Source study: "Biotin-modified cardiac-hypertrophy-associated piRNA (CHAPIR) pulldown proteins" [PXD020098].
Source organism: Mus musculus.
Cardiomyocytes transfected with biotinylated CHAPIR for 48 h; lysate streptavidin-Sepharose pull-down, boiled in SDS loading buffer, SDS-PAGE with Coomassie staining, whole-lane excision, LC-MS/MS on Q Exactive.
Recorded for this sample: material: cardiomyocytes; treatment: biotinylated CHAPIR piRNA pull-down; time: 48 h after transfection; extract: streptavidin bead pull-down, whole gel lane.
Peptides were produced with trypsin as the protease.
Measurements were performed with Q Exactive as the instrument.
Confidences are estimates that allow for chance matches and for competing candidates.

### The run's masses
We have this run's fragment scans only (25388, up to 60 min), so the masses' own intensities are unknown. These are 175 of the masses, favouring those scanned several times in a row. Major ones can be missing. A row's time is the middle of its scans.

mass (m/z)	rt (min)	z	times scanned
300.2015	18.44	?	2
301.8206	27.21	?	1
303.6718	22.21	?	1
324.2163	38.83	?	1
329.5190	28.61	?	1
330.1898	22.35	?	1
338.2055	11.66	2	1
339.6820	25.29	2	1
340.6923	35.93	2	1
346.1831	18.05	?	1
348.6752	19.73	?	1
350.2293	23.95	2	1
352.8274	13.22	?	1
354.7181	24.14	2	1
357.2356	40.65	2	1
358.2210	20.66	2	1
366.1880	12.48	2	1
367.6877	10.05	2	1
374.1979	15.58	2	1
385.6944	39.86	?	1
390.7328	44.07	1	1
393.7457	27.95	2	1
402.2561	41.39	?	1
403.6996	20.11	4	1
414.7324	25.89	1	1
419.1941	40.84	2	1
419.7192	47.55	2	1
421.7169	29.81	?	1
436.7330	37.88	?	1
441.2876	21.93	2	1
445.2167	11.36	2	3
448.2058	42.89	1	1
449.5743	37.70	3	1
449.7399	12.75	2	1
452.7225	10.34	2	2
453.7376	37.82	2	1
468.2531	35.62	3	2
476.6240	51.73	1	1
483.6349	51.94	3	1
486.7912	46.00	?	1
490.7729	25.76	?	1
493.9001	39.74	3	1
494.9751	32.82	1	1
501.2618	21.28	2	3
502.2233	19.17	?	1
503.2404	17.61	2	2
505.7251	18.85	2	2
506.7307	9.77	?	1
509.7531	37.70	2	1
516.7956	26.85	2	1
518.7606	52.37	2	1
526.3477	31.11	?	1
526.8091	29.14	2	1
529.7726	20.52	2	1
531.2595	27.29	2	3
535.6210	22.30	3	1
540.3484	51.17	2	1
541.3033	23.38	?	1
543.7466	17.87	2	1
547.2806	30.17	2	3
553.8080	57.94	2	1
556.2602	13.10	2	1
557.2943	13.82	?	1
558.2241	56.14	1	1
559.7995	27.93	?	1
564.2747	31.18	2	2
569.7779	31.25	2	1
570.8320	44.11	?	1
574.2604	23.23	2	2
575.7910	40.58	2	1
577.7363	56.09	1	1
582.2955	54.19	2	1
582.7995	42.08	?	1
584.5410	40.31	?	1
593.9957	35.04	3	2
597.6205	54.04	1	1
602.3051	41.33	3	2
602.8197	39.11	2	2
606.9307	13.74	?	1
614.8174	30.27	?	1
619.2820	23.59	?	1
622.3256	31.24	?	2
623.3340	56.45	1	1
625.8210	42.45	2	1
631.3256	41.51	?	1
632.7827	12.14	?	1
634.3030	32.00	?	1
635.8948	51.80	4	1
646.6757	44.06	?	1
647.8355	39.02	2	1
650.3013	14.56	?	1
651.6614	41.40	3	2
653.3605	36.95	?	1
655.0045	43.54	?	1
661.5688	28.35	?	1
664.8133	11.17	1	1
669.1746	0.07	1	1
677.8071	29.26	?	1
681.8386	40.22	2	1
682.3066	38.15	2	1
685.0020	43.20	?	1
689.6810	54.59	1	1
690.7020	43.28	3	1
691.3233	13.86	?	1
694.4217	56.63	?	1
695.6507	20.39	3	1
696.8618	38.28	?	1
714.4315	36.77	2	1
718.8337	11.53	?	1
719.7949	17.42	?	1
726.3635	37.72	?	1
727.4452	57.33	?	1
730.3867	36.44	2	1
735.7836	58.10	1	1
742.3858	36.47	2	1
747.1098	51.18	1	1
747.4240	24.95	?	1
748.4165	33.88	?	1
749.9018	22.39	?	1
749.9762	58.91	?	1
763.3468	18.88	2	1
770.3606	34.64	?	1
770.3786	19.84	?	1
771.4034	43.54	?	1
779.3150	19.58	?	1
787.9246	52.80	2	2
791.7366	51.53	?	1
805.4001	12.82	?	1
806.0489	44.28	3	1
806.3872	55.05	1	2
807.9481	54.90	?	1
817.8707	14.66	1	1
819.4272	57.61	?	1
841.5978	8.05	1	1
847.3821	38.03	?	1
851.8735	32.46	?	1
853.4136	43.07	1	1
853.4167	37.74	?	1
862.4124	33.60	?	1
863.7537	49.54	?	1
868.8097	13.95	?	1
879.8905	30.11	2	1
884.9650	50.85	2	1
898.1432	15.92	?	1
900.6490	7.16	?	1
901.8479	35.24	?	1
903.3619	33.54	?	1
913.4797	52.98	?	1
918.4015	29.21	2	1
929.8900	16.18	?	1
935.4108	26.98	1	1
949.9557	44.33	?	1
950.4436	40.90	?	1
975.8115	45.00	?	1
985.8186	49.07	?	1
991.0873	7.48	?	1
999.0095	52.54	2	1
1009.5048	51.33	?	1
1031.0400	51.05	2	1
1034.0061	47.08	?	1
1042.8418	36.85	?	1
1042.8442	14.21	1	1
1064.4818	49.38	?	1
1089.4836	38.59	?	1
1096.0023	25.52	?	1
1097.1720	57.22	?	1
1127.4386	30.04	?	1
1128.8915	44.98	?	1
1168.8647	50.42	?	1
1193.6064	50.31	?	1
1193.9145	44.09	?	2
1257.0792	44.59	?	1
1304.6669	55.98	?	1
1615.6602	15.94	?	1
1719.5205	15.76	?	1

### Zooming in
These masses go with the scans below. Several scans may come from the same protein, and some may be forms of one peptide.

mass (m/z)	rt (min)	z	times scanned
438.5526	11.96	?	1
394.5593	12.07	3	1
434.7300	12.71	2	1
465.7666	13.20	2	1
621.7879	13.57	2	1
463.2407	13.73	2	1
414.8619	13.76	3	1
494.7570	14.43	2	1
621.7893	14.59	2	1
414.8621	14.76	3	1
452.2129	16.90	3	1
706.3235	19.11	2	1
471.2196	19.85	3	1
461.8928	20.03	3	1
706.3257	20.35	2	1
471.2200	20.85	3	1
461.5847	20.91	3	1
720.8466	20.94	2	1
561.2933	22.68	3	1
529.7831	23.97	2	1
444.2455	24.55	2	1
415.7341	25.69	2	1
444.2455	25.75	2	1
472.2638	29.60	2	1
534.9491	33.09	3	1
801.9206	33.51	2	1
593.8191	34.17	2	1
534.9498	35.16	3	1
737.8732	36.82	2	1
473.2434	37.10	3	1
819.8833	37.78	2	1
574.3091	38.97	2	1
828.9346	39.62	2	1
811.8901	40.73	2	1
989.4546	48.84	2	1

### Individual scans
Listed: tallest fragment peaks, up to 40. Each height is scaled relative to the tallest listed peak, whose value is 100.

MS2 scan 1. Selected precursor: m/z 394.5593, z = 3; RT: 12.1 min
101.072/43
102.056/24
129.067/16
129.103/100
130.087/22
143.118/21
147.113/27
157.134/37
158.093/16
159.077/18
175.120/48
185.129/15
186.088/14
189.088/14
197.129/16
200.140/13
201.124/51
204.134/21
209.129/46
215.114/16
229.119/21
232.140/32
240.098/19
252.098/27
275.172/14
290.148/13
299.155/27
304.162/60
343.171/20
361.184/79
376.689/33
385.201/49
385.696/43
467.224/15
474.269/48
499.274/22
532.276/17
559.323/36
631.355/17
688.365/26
Top candidate: QQPLQLLEGR - 0.80
What each peak is:
101.072 → a1
102.056 → Imm-E
158.093 → y1-NH3
175.120 → y1
215.114 → y2-NH3
232.140 → y2
240.098 → b2-NH3
343.171 → y3-H2O
361.184 → y3
474.269 → y4

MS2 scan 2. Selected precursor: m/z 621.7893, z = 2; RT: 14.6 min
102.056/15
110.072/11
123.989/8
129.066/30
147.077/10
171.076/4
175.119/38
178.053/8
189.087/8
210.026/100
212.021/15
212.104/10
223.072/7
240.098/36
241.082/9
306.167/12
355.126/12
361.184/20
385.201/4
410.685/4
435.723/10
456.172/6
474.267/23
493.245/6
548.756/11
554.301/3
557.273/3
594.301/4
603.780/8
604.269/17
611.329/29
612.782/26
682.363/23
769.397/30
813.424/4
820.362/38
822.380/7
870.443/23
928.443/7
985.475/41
Top candidate: EQDTSAHLE(cam)R - 0.75
From: Myosin-6 (Myh6, Q02566) (or a close relative), if the peptide is right
What each peak is:
102.056 → a1
110.072 → Imm-H
171.076 → internal-TS-H2O
175.119 → y1
189.087 → internal-TS
240.098 → b2-H2O
241.082 → b2-NH3
355.126 → b3-H2O
361.184 → y2
385.201 → y6++
435.723 → y7++
456.172 → b4-H2O
474.267 → y3
493.245 → y8++
548.756 → y9-NH3++
557.273 → y9++
594.301 → y4-NH3
611.329 → y4
612.782 → parent-H2O++
682.363 → y5
769.397 → y6
870.443 → y7
985.475 → y8

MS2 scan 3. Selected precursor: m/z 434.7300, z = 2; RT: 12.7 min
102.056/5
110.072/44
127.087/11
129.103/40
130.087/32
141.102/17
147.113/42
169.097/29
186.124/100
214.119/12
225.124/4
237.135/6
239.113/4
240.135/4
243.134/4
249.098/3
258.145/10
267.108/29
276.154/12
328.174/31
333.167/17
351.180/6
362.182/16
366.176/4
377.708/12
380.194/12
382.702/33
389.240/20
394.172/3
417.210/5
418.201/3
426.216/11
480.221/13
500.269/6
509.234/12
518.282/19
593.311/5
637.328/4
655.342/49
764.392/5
Top candidate: NVHELEK - 0.99
From: Myosin-6 (Myh6, Q02566) (or a close relative)
What each peak is:
102.056 → Imm-E
110.072 → Imm-H
129.103 → y1-H2O
130.087 → y1-NH3
147.113 → y1
186.124 → a2
214.119 → b2
225.124 → internal-EL-H2O
237.135 → internal-VH
239.113 → internal-HE-CO
243.134 → internal-EL
249.098 → internal-HE-H2O
258.145 → y2-H2O
267.108 → internal-HE
276.154 → y2
328.174 → y5++
333.167 → b3-H2O
351.180 → b3
362.182 → internal-HEL-H2O
366.176 → internal-VHE
377.708 → y6++
380.194 → internal-HEL
389.240 → y3
426.216 → parent-NH3++
480.221 → b4
500.269 → y4-H2O
509.234 → internal-HELE
518.282 → y4
593.311 → b5
637.328 → y5-H2O
655.342 → y5

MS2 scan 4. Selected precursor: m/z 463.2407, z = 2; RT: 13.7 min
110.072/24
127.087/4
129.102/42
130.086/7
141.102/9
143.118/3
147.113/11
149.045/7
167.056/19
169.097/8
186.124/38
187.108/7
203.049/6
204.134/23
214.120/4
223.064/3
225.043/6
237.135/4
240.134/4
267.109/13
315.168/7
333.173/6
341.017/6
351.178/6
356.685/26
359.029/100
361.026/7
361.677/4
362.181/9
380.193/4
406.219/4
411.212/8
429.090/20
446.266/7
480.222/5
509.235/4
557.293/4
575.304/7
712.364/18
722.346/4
Top candidate: no reliable match

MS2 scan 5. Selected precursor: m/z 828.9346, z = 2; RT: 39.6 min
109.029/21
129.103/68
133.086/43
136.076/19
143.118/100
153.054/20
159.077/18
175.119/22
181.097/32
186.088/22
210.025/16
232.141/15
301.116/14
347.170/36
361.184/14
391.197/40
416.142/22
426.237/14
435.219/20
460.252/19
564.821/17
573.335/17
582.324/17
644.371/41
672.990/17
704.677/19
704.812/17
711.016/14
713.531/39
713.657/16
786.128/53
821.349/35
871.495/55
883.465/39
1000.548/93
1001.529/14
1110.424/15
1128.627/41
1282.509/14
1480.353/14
Top candidate: ANDDLKENIAIVE(cam)R - 0.75
From: Myosin-6 (Myh6, Q02566) (or a close relative), if the peptide is right
What each peak is:
175.119 → y1
186.088 → b2
301.116 → b3
361.184 → y2
416.142 → b4
460.252 → y3
564.821 → y9++
573.335 → y4
644.371 → y5
871.495 → y7
1000.548 → y8
1128.627 → y9

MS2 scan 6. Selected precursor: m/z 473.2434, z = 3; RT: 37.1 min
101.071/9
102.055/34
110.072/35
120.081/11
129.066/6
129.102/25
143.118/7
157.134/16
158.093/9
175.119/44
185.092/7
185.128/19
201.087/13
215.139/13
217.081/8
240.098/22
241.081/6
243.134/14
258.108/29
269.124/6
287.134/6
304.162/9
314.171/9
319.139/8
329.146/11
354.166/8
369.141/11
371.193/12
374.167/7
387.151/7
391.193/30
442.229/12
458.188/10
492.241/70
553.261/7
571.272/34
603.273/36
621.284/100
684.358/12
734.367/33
Top candidate: LAEQELIETSER - 0.99
From: Myosin-6 (Myh6, Q02566) (or a close relative)
What each peak is:
101.071 → Imm-Q
102.055 → Imm-E
157.134 → a2
158.093 → y1-NH3
175.119 → y1
185.128 → b2
201.087 → internal-AE
215.139 → internal-EL-CO
217.081 → internal-SE
240.098 → internal-EQ-H2O
243.134 → internal-EL
258.108 → internal-EQ
287.134 → y2-NH3
304.162 → y2
314.171 → b3
329.146 → internal-AEQ
369.141 → internal-EQE-H2O
371.193 → internal-QEL
374.167 → y3-NH3
387.151 → internal-EQE
391.193 → y3
442.229 → b4
458.188 → internal-AEQE
492.241 → y4
553.261 → b5-H2O
571.272 → b5
603.273 → y5-H2O
621.284 → y5
684.358 → b6
734.367 → y6

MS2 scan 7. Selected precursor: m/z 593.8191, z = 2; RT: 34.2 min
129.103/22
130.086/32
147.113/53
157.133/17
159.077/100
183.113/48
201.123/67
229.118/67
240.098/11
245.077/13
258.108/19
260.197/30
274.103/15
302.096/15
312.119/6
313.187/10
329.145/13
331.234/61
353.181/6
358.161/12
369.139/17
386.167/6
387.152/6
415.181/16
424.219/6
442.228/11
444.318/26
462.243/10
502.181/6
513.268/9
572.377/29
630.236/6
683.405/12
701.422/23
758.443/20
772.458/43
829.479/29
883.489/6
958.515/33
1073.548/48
Top candidate: LDE(cam)AEQLALK - 0.35 / LDE(cam)AEQIALK - 0.35
From: Myosin-6 (Myh6, Q02566) (or a close relative), if the peptide is right
What each peak is, assuming the first:
129.103 → y1-H2O
130.086 → y1-NH3
147.113 → y1
201.123 → a2
229.118 → b2
240.098 → internal-E(cam)A-H2O
258.108 → internal-E(cam)A
260.197 → y2
274.103 → internal-DE(cam)-CO
302.096 → internal-DE(cam)
313.187 → internal-QLA
329.145 → internal-AEQ
331.234 → y3
369.139 → internal-E(cam)AE-H2O
387.152 → internal-E(cam)AE
415.181 → b3
442.228 → internal-AEQL
444.318 → y4
502.181 → internal-DE(cam)AE
572.377 → y5
683.405 → y6-H2O
701.422 → y6
772.458 → y7
958.515 → y8
1073.548 → y9

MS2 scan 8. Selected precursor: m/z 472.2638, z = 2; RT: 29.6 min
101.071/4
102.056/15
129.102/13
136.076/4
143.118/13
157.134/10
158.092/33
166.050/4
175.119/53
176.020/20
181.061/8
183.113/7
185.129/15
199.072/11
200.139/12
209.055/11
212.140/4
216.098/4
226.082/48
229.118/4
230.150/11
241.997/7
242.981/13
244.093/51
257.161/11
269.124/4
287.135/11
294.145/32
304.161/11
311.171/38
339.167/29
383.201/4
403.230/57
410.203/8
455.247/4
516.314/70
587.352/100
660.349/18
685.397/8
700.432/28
Top candidate: ENIAIVER - 0.99
From: Myosin-6 (Myh6, Q02566) (or a close relative)
What each peak is:
102.056 → a1
157.134 → internal-IA-CO
158.092 → y1-NH3
175.119 → y1
185.129 → internal-IA
216.098 → a2
226.082 → b2-H2O
229.118 → internal-VE
244.093 → b2
287.135 → y2-NH3
304.161 → y2
339.167 → b3-H2O
403.230 → y3
410.203 → b4-H2O
516.314 → y4
587.352 → y5
700.432 → y6

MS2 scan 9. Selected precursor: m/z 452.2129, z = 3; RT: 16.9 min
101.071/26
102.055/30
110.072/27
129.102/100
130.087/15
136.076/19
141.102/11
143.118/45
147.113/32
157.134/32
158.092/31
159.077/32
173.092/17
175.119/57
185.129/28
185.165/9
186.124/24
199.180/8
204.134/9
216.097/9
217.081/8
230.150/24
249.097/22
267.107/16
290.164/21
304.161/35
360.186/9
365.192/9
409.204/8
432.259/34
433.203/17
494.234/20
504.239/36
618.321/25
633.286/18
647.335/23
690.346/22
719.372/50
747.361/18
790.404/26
Top candidate: VQHELDEAEER - 0.99
From: Myosin-6 (Myh6, Q02566) (or a close relative)
What each peak is:
101.071 → Imm-Q
102.055 → Imm-E
110.072 → Imm-H
158.092 → y1-NH3
175.119 → y1
304.161 → y2
365.192 → b3
433.203 → y3
494.234 → b4
504.239 → y4
633.286 → y5

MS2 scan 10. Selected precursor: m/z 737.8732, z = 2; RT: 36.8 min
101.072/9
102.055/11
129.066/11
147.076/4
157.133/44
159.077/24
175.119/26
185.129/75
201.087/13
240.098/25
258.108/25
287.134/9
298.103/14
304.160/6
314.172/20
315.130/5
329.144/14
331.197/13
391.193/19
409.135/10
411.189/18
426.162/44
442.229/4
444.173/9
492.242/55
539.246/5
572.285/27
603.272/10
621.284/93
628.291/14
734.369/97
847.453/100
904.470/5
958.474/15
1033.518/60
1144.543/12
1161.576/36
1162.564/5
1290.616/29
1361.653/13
Compared with scan 6, the neutral mass is about 57.02 Da heavier. Recurring here: scan 6's b3, b4, y1, y2, y3, y4, y5 and y6. Moved by the same mass: scan 6's b5 to 628.291.
Top candidate: LAEQE(cam)LIETSER - 0.90
From: Myosin-6 (Myh6, Q02566) (or a close relative)
What each peak is:
101.072 → Imm-Q
102.055 → Imm-E
157.133 → a2
175.119 → y1
185.129 → b2
201.087 → internal-AE
240.098 → internal-EQ-H2O
258.108 → internal-EQ
287.134 → y2-NH3
304.160 → y2
314.172 → b3
315.130 → internal-QE(cam)
329.144 → internal-AEQ
391.193 → y3
426.162 → internal-EQE(cam)-H2O
442.229 → b4
444.173 → internal-EQE(cam)
492.242 → y4
572.285 → y9-H2O++
603.272 → y5-H2O
621.284 → y5
628.291 → b5
734.369 → y6
847.453 → y7
1033.518 → y8
1144.543 → y9-NH3
1161.576 → y9
1290.616 → y10
1361.653 → y11

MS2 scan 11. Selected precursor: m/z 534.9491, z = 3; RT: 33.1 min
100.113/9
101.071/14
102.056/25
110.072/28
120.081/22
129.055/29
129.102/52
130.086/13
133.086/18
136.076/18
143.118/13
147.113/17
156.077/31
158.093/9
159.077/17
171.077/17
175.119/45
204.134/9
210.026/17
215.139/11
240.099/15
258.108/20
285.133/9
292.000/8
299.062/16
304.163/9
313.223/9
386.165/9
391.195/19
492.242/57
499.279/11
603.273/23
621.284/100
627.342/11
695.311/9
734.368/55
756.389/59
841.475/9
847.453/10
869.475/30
Relative to scan 10, this peptide measures about 128.09 Da heavier. The peaks in common include scan 10's y1, y2, y3, y4, y5, y6 and y7. Shifted by that mass: scan 10's b2 to 313.223 (b3 here), b5 to 756.389 (b6 here).
Top candidate: KLAE(cam)QELIETSER - 0.70
From: Myosin-6 (Myh6, Q02566) (or a close relative), if the peptide is right
What each peak is:
101.071 → Imm-Q
102.056 → Imm-E
158.093 → y1-NH3
175.119 → y1
240.099 → internal-AE(cam)-H2O
258.108 → internal-AE(cam)
304.163 → y2
313.223 → b3
386.165 → internal-AE(cam)Q
391.195 → y3
492.242 → y4
603.273 → y5-H2O
621.284 → y5
627.342 → b5
734.368 → y6
756.389 → b6
841.475 → a7
847.453 → y7
869.475 → b7

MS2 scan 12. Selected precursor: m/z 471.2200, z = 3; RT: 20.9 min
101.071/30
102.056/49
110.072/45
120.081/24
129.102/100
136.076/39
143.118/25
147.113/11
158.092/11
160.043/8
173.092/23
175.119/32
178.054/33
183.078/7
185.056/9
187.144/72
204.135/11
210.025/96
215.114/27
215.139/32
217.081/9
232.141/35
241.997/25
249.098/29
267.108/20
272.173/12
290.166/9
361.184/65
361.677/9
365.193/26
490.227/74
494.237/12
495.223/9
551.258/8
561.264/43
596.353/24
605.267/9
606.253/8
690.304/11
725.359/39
Against scan 9, this peptide measures about 57.02 Da heavier. Shared peaks include scan 9's b3, b4 and y1. Shifted by that mass: scan 9's y2 to 361.184, y3 to 490.227, y4 to 561.264, y5 to 690.304.
Top candidate: VQHELDEAEE(cam)R - 0.65
From: Myosin-6 (Myh6, Q02566) (or a close relative), if the peptide is right
What each peak is:
101.071 → Imm-Q
102.056 → Imm-E
110.072 → Imm-H
158.092 → y1-NH3
175.119 → y1
361.184 → y2
361.677 → b6++
365.193 → b3
490.227 → y3
494.237 → b4
495.223 → internal-HELD
561.264 → y4
690.304 → y5

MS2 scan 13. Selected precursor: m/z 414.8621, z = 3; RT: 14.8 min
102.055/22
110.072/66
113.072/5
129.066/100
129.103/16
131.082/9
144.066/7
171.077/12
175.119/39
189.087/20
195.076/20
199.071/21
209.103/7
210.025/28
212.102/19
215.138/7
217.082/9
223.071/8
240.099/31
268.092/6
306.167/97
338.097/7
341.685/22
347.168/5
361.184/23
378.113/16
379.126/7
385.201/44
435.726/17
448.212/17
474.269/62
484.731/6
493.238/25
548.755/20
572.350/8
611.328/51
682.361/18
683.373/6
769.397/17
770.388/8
Top candidate: EQDTSAHLE(cam)R - 0.90
From: Myosin-6 (Myh6, Q02566) (or a close relative)
What each peak is:
102.055 → a1
110.072 → Imm-H
171.077 → internal-TS-H2O
175.119 → y1
189.087 → internal-TS
199.071 → internal-DT-H2O
209.103 → internal-AH
217.082 → internal-DT
240.099 → b2-H2O
306.167 → y4++
341.685 → y5++
361.184 → y2
385.201 → y6++
435.726 → y7++
474.269 → y3
484.731 → y8-NH3++
493.238 → y8++
548.755 → y9-NH3++
611.328 → y4
682.361 → y5
769.397 → y6

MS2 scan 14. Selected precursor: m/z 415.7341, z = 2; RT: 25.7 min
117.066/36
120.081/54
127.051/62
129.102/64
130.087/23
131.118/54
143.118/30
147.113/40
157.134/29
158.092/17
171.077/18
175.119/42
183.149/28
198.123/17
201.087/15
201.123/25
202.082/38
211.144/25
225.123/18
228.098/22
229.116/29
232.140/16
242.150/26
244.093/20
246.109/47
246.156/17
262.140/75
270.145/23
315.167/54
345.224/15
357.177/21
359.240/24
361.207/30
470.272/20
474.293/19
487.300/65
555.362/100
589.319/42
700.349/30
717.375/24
Top candidate: LQDLVDK - 0.99
From: Myosin-6 (Myh6, Q02566) (or a close relative)
What each peak is:
129.102 → y1-H2O
130.087 → y1-NH3
147.113 → y1
225.123 → b2-NH3
242.150 → b2
262.140 → y2
357.177 → b3
361.207 → y3
474.293 → y4
589.319 → y5
700.349 → y6-NH3
717.375 → y6

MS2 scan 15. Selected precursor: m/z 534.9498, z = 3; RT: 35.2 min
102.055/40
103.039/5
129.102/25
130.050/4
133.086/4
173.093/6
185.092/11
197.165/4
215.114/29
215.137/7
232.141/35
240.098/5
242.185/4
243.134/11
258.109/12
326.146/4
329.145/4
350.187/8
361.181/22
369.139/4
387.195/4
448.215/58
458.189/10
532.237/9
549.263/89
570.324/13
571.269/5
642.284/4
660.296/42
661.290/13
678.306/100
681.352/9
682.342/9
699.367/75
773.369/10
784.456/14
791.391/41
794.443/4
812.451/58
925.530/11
Top candidate: unknown

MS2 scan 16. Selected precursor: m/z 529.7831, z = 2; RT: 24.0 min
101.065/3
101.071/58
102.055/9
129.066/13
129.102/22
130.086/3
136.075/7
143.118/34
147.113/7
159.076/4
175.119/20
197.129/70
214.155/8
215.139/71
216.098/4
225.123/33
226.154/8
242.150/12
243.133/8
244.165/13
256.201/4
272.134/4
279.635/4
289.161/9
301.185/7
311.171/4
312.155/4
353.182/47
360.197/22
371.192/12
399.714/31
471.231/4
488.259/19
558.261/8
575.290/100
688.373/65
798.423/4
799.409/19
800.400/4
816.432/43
Top candidate: EIQLSQANR - 0.99
From: Myosin-6 (Myh6, Q02566)
What each peak is:
101.071 → Imm-Q
102.055 → a1
175.119 → y1
214.155 → internal-IQ-CO
215.139 → a2
216.098 → internal-SQ
225.123 → b2-H2O
242.150 → internal-IQ
243.133 → b2
272.134 → y2-NH3
279.635 → y5-NH3++
289.161 → y2
353.182 → b3-H2O
360.197 → y3
371.192 → b3
399.714 → y7-H2O++
471.231 → y4-NH3
488.259 → y4
558.261 → y5-NH3
575.290 → y5
688.373 → y6
798.423 → y7-H2O
799.409 → y7-NH3
816.432 → y7

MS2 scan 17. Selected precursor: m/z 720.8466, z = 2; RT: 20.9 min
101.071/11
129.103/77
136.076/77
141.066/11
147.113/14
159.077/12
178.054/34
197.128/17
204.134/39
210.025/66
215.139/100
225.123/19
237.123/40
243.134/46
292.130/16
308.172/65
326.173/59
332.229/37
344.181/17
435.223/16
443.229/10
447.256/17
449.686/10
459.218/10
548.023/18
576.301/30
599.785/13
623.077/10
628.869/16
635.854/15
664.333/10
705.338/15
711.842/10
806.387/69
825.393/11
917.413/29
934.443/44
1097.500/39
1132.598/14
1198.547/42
Top candidate: ELTYQTEEDK(cam)K - 0.70
From: Myosin-6 (Myh6, Q02566), if the peptide is right
What each peak is:
101.071 → Imm-Q
129.103 → y1-H2O
136.076 → Imm-Y
147.113 → y1
215.139 → a2
225.123 → b2-H2O
243.134 → b2
292.130 → internal-YQ
326.173 → b3-H2O
332.229 → y2
344.181 → b3
447.256 → y3
459.218 → y7-NH3++
576.301 → y4
599.785 → y9++
705.338 → y5
711.842 → parent-H2O++
806.387 → y6
917.413 → y7-NH3
934.443 → y7
1097.500 → y8
1198.547 → y9

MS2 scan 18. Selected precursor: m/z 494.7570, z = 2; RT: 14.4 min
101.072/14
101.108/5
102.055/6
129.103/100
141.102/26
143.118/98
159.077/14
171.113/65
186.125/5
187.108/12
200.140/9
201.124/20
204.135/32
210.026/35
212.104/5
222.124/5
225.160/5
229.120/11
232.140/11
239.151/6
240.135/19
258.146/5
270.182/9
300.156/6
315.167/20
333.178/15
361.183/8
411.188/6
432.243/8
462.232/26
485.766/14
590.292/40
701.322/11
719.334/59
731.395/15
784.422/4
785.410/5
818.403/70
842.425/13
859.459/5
Top candidate: AVVEQTE(cam)R - 0.45
From: Myosin-6 (Myh6, Q02566) (or a close relative), if the peptide is right
What each peak is:
101.072 → Imm-Q
102.055 → Imm-E
143.118 → a2
171.113 → b2
201.124 → internal-VE-CO
229.120 → internal-VE
270.182 → b3
361.183 → y2
462.232 → y3
590.292 → y4
701.322 → y5-H2O
719.334 → y5
818.403 → y6

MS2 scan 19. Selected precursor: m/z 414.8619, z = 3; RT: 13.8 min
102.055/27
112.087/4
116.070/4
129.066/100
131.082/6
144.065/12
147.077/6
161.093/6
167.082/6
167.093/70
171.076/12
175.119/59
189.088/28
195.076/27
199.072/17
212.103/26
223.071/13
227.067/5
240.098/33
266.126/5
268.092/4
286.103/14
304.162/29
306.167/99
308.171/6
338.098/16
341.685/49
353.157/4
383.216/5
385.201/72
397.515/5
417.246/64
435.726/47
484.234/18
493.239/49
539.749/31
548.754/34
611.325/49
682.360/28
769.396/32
The same precursor as scan 13. A modification may sit on another residue here, which would move the fragments between the two sites. The peaks in common include that scan's y4, y4++, y5, y5++, y6, y6++, y7++ and y8++.
Top candidate: EQDTSAH(cam)LER - 0.90
From: Myosin-6 (Myh6, Q02566) (or a close relative)
What each peak is:
102.055 → a1
112.087 → Imm-R-NH3
161.093 → internal-TS-CO
171.076 → internal-TS-H2O
175.119 → y1
189.088 → internal-TS
240.098 → b2-H2O
266.126 → internal-AH(cam)
304.162 → y2
306.167 → y4++
308.171 → internal-H(cam)L
341.685 → y5++
353.157 → internal-SAH(cam)
385.201 → y6++
417.246 → y3
435.726 → y7++
484.234 → y8-H2O++
493.239 → y8++
548.754 → y9-NH3++
611.325 → y4
682.360 → y5
769.396 → y6

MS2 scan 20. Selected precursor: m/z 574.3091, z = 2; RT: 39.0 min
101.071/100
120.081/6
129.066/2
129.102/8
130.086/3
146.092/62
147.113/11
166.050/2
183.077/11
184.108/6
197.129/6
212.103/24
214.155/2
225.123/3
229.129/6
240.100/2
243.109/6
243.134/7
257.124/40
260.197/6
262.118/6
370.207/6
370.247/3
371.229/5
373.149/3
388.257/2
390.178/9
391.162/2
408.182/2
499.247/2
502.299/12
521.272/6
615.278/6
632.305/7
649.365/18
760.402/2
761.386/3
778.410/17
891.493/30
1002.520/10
Top candidate: (cam)-AQLEFNQIK - 0.90
From: Myosin-6 (Myh6, Q02566) (or a close relative)
What each peak is:
101.071 → a1
120.081 → Imm-F
129.066 → b1
129.102 → y1-H2O
130.086 → y1-NH3
147.113 → y1
225.123 → internal-LE-H2O
229.129 → a2
240.100 → b2-NH3
243.109 → internal-NQ
243.134 → internal-LE
257.124 → b2
260.197 → y2
262.118 → internal-FN
370.207 → b3
370.247 → y3-H2O
371.229 → y3-NH3
373.149 → internal-EFN-H2O
388.257 → y3
390.178 → internal-FNQ
391.162 → internal-EFN
499.247 → b4
502.299 → y4
649.365 → y5
760.402 → y6-H2O
761.386 → y6-NH3
778.410 → y6
891.493 → y7
1002.520 → y8-NH3

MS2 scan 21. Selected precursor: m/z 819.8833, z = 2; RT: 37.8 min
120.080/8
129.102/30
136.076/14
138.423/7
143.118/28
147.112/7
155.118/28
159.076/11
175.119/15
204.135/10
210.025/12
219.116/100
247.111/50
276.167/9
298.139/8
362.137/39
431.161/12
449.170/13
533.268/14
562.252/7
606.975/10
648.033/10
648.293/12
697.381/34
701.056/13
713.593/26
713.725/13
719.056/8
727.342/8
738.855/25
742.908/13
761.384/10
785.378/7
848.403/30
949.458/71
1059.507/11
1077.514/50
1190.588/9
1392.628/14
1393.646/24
Top candidate: M(ox)VDSLQTSLDAE(cam)TR - 0.70
From: Myosin-6 (Myh6, Q02566) (or a close relative), if the peptide is right
What each peak is:
175.119 → y1
219.116 → a2
247.111 → b2
276.167 → y2
298.139 → b3-CH4SO
362.137 → b3
431.161 → b4-H2O
449.170 → b4
533.268 → y4
562.252 → b5
648.293 → y5
761.384 → y6
848.403 → y7
949.458 → y8
1059.507 → y9-H2O
1077.514 → y9
1190.588 → y10

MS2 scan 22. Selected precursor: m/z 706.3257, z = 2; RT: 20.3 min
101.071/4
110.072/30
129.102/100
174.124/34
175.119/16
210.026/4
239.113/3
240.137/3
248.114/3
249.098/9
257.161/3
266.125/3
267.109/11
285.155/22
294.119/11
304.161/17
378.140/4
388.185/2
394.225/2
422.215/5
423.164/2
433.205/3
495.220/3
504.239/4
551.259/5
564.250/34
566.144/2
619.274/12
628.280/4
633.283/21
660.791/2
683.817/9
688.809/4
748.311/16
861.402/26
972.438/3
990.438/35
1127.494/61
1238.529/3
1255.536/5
Against scan 9, the neutral mass is about 57.02 Da heavier. The peaks in common include that scan's y1, y2, y3, y4 and y5. Shifted by that mass: that scan's b3 to 422.215, b4 to 551.259.
Top candidate: (cam)-VQHELDEAEER - 0.90
From: Myosin-6 (Myh6, Q02566) (or a close relative)
What each peak is:
101.071 → Imm-Q
110.072 → Imm-H
129.102 → a1
175.119 → y1
239.113 → internal-HE-CO
249.098 → internal-HE-H2O
257.161 → a2
266.125 → internal-QH
267.109 → internal-HE
285.155 → b2
304.161 → y2
394.225 → a3
422.215 → b3
433.205 → y3
495.220 → internal-HELD
504.239 → y4
551.259 → b4
564.250 → y9++
619.274 → b10++
628.280 → y10++
633.283 → y5
748.311 → y6
861.402 → y7
990.438 → y8
1127.494 → y9
1238.529 → y10-NH3

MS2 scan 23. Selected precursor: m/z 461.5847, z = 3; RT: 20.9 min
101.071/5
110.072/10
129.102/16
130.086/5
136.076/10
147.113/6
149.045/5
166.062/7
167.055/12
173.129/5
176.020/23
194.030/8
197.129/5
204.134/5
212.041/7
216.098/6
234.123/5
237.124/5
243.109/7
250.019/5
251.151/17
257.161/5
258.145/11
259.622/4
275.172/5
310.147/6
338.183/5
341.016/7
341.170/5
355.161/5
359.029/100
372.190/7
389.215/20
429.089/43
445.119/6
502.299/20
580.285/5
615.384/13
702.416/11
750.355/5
Top candidate: LHSQNTSLINQK - 0.99
From: Myosin-6 (Myh6, Q02566) (or a close relative)
What each peak is:
101.071 → Imm-Q
110.072 → Imm-H
129.102 → y1-H2O
130.086 → y1-NH3
147.113 → y1
251.151 → b2
257.161 → y2-H2O
258.145 → y2-NH3
275.172 → y2
338.183 → b3
341.170 → b6++
372.190 → y3-NH3
389.215 → y3
502.299 → y4
580.285 → b5
615.384 → y5
702.416 → y6
750.355 → b7-H2O

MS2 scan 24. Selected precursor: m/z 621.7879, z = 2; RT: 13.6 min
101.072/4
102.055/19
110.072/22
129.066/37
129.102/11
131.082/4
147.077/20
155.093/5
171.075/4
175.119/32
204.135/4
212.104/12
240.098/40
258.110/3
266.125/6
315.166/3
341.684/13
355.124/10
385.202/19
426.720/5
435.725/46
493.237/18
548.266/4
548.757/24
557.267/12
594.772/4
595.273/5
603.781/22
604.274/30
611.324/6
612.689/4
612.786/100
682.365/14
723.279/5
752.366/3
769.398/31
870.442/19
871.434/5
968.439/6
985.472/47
Top candidate: EQDTSAH(cam)LER - 0.45 / EQDTSAHLE(cam)R - 0.25
From: Myosin-6 (Myh6, Q02566) (or a close relative), if the peptide is right
What each peak is, assuming the first:
101.072 → Imm-Q
102.055 → a1
110.072 → Imm-H
175.119 → y1
240.098 → b2-H2O
258.110 → b2
266.125 → internal-AH(cam)
341.684 → y5++
355.124 → b3-H2O
385.202 → y6++
426.720 → y7-H2O++
435.725 → y7++
493.237 → y8++
548.266 → y9-H2O++
548.757 → y9-NH3++
557.267 → y9++
611.324 → y4
612.786 → parent-H2O++
682.365 → y5
752.366 → y6-NH3
769.398 → y6
870.442 → y7
968.439 → y8-NH3
985.472 → y8

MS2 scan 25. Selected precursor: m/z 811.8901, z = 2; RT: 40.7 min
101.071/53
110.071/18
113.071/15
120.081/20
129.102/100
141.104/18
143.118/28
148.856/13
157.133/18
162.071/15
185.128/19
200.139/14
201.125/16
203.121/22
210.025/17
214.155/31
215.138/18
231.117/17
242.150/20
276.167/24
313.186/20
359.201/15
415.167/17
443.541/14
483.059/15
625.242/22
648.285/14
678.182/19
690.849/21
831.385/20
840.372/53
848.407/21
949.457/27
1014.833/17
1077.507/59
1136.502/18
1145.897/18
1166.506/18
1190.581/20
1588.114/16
Top candidate: MVDSLQTSLD(cam)AETR - 0.40 / MVDSLQTSLDAE(cam)TR - 0.30
From: Myosin-6 (Myh6, Q02566) (or a close relative), if the peptide is right
What each peak is, assuming the first:
101.071 → Imm-Q
203.121 → a2
231.117 → b2
276.167 → y2
415.167 → b4-H2O
648.285 → y5
831.385 → y7-NH3
848.407 → y7
949.457 → y8
1077.507 → y9
1190.581 → y10

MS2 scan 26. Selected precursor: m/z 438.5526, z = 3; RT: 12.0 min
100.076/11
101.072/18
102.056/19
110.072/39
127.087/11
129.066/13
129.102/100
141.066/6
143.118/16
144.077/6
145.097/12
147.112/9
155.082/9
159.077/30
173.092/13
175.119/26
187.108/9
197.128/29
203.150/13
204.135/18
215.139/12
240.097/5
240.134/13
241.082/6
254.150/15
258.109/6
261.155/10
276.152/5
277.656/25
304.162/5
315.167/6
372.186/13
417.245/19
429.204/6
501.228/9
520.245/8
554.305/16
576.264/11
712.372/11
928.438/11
Against scan 19, this peptide measures about 71.07 Da heavier. Recurring here: scan 19's y1, y2 and y3.
Top candidate: KEQDTSAHLER - 0.99
From: Myosin-6 (Myh6, Q02566) (or a close relative)
What each peak is:
101.072 → Imm-Q
102.056 → Imm-E
110.072 → Imm-H
175.119 → y1
240.134 → b2-H2O
277.656 → y4++
304.162 → y2
417.245 → y3
501.228 → b4
520.245 → y9-NH3++
554.305 → y4
712.372 → y6
928.438 → y8

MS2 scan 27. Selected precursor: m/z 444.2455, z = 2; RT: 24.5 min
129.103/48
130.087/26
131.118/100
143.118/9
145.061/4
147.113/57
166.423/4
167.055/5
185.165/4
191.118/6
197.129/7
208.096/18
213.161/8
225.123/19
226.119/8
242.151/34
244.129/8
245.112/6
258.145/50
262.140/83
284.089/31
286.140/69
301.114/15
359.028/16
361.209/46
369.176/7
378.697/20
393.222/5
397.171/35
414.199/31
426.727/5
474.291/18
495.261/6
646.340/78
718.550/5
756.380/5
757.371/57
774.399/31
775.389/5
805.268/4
Compared with scan 14, the neutral mass is about 57.02 Da heavier. The peaks in common include that scan's b2, y1, y2, y3 and y4. Shifted by that mass: that scan's b3 to 414.199, y5 to 646.340, y6 to 774.399.
Top candidate: LQD(cam)LVDK - 0.90
From: Myosin-6 (Myh6, Q02566) (or a close relative)
What each peak is:
129.103 → y1-H2O
130.087 → y1-NH3
147.113 → y1
185.165 → internal-LV-CO
213.161 → internal-LV
225.123 → b2-NH3
242.151 → b2
244.129 → y2-H2O
245.112 → y2-NH3
258.145 → internal-D(cam)L-CO
262.140 → y2
286.140 → internal-D(cam)L
301.114 → internal-QD(cam)
361.209 → y3
378.697 → y6-H2O++
397.171 → b3-NH3
414.199 → b3
474.291 → y4
646.340 → y5
757.371 → y6-NH3
774.399 → y6

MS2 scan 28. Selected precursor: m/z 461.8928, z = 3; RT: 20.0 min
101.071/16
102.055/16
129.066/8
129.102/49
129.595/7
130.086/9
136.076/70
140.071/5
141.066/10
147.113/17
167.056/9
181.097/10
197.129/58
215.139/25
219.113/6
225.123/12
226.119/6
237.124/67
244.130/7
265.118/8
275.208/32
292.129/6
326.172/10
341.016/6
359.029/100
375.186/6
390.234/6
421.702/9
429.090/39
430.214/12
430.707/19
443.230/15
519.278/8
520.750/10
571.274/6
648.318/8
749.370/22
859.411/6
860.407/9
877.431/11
Top candidate: ELTYQTEEDKK - 0.99
From: Myosin-6 (Myh6, Q02566)
What each peak is:
101.071 → Imm-Q
102.055 → a1
129.102 → y1-H2O
129.595 → y2-NH3++
130.086 → y1-NH3
136.076 → Imm-Y
147.113 → y1
215.139 → a2
225.123 → b2-H2O
237.124 → internal-TY-CO
244.130 → internal-DK
265.118 → internal-TY
275.208 → y2
292.129 → internal-YQ
326.172 → b3-H2O
375.186 → y6++
390.234 → y3
430.214 → y7-H2O++
430.707 → y7-NH3++
519.278 → y4
520.750 → y8++
571.274 → y9++
648.318 → y5
749.370 → y6
859.411 → y7-H2O
860.407 → y7-NH3
877.431 → y7

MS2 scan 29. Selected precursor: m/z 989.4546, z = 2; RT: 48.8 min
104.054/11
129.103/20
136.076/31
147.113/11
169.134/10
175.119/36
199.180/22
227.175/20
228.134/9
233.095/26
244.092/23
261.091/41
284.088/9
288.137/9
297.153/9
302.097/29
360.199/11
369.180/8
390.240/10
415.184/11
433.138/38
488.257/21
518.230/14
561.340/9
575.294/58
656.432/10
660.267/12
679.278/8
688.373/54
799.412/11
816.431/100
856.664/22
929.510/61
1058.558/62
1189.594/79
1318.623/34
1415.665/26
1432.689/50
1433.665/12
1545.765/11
Against scan 16, this peptide measures about 919.34 Da heavier. Shared peaks include scan 16's y1, y3, y4, y5, y6 and y7.
Top candidate: MEGDLNEMEIQLSQANR - 0.99
From: Myosin-6 (Myh6, Q02566)
What each peak is:
104.054 → Imm-M
175.119 → y1
228.134 → internal-LN
233.095 → a2
244.092 → internal-NE
261.091 → b2
284.088 → internal-EGD-H2O
302.097 → internal-EGD
360.199 → y3
415.184 → internal-EGDL
433.138 → b4
488.257 → y4
575.294 → y5
660.267 → b6
688.373 → y6
799.412 → y7-NH3
816.431 → y7
929.510 → y8
1058.558 → y9
1189.594 → y10
1415.665 → y12-NH3
1432.689 → y12
1545.765 → y13

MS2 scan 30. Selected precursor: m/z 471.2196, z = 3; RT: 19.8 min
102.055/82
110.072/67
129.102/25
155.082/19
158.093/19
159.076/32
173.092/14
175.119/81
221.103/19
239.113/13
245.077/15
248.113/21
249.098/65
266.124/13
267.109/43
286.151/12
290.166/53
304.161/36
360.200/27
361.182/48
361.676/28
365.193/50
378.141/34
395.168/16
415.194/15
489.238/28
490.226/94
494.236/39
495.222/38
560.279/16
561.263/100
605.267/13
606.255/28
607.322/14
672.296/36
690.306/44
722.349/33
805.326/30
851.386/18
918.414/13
Compared with scan 9, this peptide measures about 57.02 Da heavier. Recurring here: that scan's b3, b4, y1 and y2. Shifted by that mass: scan 9's y3 to 490.226, y4 to 561.263, y5 to 690.306.
Top candidate: VQHELDEAE(cam)ER - 0.50 / VQHELDEAEE(cam)R - 0.20
From: Myosin-6 (Myh6, Q02566) (or a close relative), if the peptide is right
What each peak is, assuming the first:
102.055 → Imm-E
110.072 → Imm-H
158.093 → y1-NH3
175.119 → y1
239.113 → internal-HE-CO
245.077 → internal-DE
249.098 → internal-HE-H2O
266.124 → internal-QH
267.109 → internal-HE
286.151 → y2-H2O
304.161 → y2
361.676 → b6++
365.193 → b3
395.168 → internal-QHE
490.226 → y3
494.236 → b4
495.222 → internal-HELD
561.263 → y4
607.322 → b5
672.296 → y5-H2O
690.306 → y5
722.349 → b6
805.326 → y6
851.386 → b7
918.414 → y7

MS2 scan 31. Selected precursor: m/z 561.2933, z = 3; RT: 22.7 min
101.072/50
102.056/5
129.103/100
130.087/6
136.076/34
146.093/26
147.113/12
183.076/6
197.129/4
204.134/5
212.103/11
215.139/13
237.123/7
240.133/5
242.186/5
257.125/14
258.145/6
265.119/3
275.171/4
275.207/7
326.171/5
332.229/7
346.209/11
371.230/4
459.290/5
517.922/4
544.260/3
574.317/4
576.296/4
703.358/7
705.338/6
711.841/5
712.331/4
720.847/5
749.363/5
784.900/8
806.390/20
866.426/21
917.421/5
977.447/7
Top candidate: IKELTYQTEED(cam)KK - 0.35 / IKELTYQTEE(cam)DKK - 0.25 / IKELTYQTEEDK(cam)K - 0.10
From: Myosin-6 (Myh6, Q02566), if the peptide is right
What each peak is, assuming the first:
101.072 → Imm-Q
102.056 → Imm-E
129.103 → y1-H2O
130.087 → y1-NH3
136.076 → Imm-Y
147.113 → y1
242.186 → b2
275.207 → y2
371.230 → b3
576.296 → y4
705.338 → y5
711.841 → y11-H2O++
712.331 → y11-NH3++
720.847 → y11++
784.900 → y12++
806.390 → y6
917.421 → y7-NH3

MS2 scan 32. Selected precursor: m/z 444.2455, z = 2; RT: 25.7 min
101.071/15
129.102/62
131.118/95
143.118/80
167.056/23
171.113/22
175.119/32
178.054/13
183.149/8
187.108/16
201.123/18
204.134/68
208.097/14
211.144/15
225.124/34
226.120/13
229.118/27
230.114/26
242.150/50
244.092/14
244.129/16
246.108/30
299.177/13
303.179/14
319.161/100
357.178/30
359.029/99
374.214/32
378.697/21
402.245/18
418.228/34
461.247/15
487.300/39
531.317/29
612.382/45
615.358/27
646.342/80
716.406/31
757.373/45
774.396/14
Same precursor as scan 27. A modification may sit on another residue here, which would move the fragments between the two sites. Recurring here: that scan's b2, y5 and y6.
Top candidate: LQDLVDK(cam) - 0.65 / LQDLVD(cam)K - 0.10
From: Myosin-6 (Myh6, Q02566) (or a close relative), if the peptide is right
What each peak is, assuming the first:
101.071 → Imm-Q
187.108 → y1-NH3
204.134 → y1
225.124 → b2-NH3
242.150 → b2
319.161 → y2
357.178 → b3
378.697 → y6-H2O++
418.228 → y3
531.317 → y4
646.342 → y5
757.373 → y6-NH3
774.396 → y6

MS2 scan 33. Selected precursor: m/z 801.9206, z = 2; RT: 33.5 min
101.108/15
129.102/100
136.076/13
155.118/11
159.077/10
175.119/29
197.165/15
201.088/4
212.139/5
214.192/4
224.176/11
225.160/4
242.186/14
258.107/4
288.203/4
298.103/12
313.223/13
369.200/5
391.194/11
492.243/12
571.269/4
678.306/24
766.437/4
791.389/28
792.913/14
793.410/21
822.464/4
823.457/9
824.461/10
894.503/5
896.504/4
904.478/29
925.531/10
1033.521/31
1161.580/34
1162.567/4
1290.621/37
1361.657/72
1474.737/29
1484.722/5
Against scan 10, this peptide measures about 128.09 Da heavier. The peaks in common include scan 10's y1, y3, y4, y8, y9, y10 and y11. Moved by the same mass: that scan's b2 to 313.223 (b3 here).
Top candidate: KLAEQELIE(cam)TSER - 0.90
From: Myosin-6 (Myh6, Q02566) (or a close relative)
What each peak is:
101.108 → a1
175.119 → y1
201.088 → internal-AE
214.192 → a2
224.176 → b2-H2O
225.160 → b2-NH3
242.186 → b2
258.107 → internal-EQ
313.223 → b3
391.194 → y3
492.243 → y4
678.306 → y5
791.389 → y6
792.913 → parent-H2O++
793.410 → parent-NH3++
904.478 → y7
925.531 → b8
1033.521 → y8
1161.580 → y9
1290.621 → y10
1361.657 → y11
1474.737 → y12

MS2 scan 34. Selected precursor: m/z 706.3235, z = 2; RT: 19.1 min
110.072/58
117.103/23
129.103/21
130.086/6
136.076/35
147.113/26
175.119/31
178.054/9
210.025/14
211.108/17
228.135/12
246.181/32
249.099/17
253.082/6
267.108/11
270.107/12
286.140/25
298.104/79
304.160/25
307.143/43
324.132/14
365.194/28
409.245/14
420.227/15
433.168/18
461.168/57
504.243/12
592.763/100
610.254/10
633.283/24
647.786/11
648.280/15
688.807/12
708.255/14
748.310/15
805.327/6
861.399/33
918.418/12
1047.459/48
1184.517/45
The same precursor as scan 22. A modification may sit on another residue here, which would move the fragments between the two sites. The peaks in common include scan 22's y1, y2, y4, y5, y6 and y7.
Top candidate: VQHE(cam)LDEAEER - 0.50 / VQHELD(cam)EAEER - 0.20
From: Myosin-6 (Myh6, Q02566) (or a close relative), if the peptide is right
What each peak is, assuming the first:
110.072 → Imm-H
175.119 → y1
211.108 → b2-NH3
228.135 → b2
304.160 → y2
324.132 → internal-HE(cam)
365.194 → b3
504.243 → y4
592.763 → y9++
633.283 → y5
647.786 → y10-H2O++
648.280 → y10-NH3++
748.310 → y6
861.399 → y7
1047.459 → y8
1184.517 → y9

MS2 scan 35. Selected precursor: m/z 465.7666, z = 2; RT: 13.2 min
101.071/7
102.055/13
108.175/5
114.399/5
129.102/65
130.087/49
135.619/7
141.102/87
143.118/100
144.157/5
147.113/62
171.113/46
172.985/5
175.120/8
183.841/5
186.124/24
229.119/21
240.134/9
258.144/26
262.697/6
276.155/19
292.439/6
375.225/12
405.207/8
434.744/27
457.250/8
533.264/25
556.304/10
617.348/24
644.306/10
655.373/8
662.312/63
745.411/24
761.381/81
Top candidate: (cam)-KQLEVEK - 0.45 / K(cam)QLEVEK - 0.45
From: Myosin-6 (Myh6, Q02566)
What each peak is, assuming the first:
101.071 → Imm-Q
102.055 → Imm-E
129.102 → y1-H2O
130.087 → y1-NH3
147.113 → y1
186.124 → b1
258.144 → y2-H2O
276.155 → y2
375.225 → y3
457.250 → parent-NH3++
556.304 → b4
617.348 → y5
655.373 → b5
745.411 → y6

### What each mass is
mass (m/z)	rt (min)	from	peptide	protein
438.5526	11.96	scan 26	KEQDTSAHLER	Myh6 (or a close relative)
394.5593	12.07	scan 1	QQPLQLLEGR (uncertain)	-
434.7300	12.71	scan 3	NVHELEK	Myh6 (or a close relative)
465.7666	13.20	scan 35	(cam)-KQLEVEK (site uncertain)	Myh6
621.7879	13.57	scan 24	EQDTSAH(cam)LER (only a guess)	Myh6 (or a close relative), if the peptide is right
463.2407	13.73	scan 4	unlabelled	-
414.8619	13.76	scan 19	EQDTSAH(cam)LER	Myh6 (or a close relative)
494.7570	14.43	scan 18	AVVEQTE(cam)R (only a guess)	Myh6 (or a close relative), if the peptide is right
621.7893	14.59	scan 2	EQDTSAHLE(cam)R (uncertain)	Myh6 (or a close relative), if the peptide is right
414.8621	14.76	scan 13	EQDTSAHLE(cam)R	Myh6 (or a close relative)
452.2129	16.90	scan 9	VQHELDEAEER	Myh6 (or a close relative)
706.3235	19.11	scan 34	VQHE(cam)LDEAEER (uncertain)	Myh6 (or a close relative), if the peptide is right
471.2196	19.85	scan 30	VQHELDEAE(cam)ER (uncertain)	Myh6 (or a close relative), if the peptide is right
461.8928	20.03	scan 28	ELTYQTEEDKK	Myh6
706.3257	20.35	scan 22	(cam)-VQHELDEAEER	Myh6 (or a close relative)
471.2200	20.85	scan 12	VQHELDEAEE(cam)R (uncertain)	Myh6 (or a close relative), if the peptide is right
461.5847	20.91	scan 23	LHSQNTSLINQK	Myh6 (or a close relative)
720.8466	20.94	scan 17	ELTYQTEEDK(cam)K (uncertain)	Myh6, if the peptide is right
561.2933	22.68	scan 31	IKELTYQTEED(cam)KK (only a guess)	Myh6, if the peptide is right
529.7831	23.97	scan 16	EIQLSQANR	Myh6
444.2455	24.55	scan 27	LQD(cam)LVDK	Myh6 (or a close relative)
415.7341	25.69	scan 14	LQDLVDK	Myh6 (or a close relative)
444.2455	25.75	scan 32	LQDLVDK(cam) (uncertain)	Myh6 (or a close relative), if the peptide is right
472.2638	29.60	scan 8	ENIAIVER	Myh6 (or a close relative)
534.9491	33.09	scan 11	KLAE(cam)QELIETSER (uncertain)	Myh6 (or a close relative), if the peptide is right
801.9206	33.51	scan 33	KLAEQELIE(cam)TSER	Myh6 (or a close relative)
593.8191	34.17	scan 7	LDE(cam)AEQLALK (only a guess)	Myh6 (or a close relative), if the peptide is right
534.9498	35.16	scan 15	unlabelled	-
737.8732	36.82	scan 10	LAEQE(cam)LIETSER	Myh6 (or a close relative)
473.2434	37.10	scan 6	LAEQELIETSER	Myh6 (or a close relative)
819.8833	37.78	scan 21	M(ox)VDSLQTSLDAE(cam)TR (uncertain)	Myh6 (or a close relative), if the peptide is right
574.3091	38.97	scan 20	(cam)-AQLEFNQIK	Myh6 (or a close relative)
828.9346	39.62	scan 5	ANDDLKENIAIVE(cam)R (uncertain)	Myh6 (or a close relative), if the peptide is right
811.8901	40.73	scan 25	MVDSLQTSLD(cam)AETR (only a guess)	Myh6 (or a close relative), if the peptide is right
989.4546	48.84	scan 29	MEGDLNEMEIQLSQANR	Myh6

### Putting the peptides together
- Scans 3, 6, 8, 9, 10, 13, 14, 16, 19, 20, 22, 23, 26, 27, 28, 29, 33 and 35: 14 peptides of Myosin-6 (Myh6, Q02566). These scans cover residues 1524-1530, 1533-1539, 1563-1571, 1620-1636, 1671-1678, 1702-1714, 1718-1729, 1773-1783, 1851-1861, 1866-1872 and 1901-1911 of its 1938 residues. 10 of the peptides could also come from a close relative. Scans 2, 5, 7, 11, 12, 17, 18, 21, 24, 25, 30, 31, 32 and 34 may belong here too.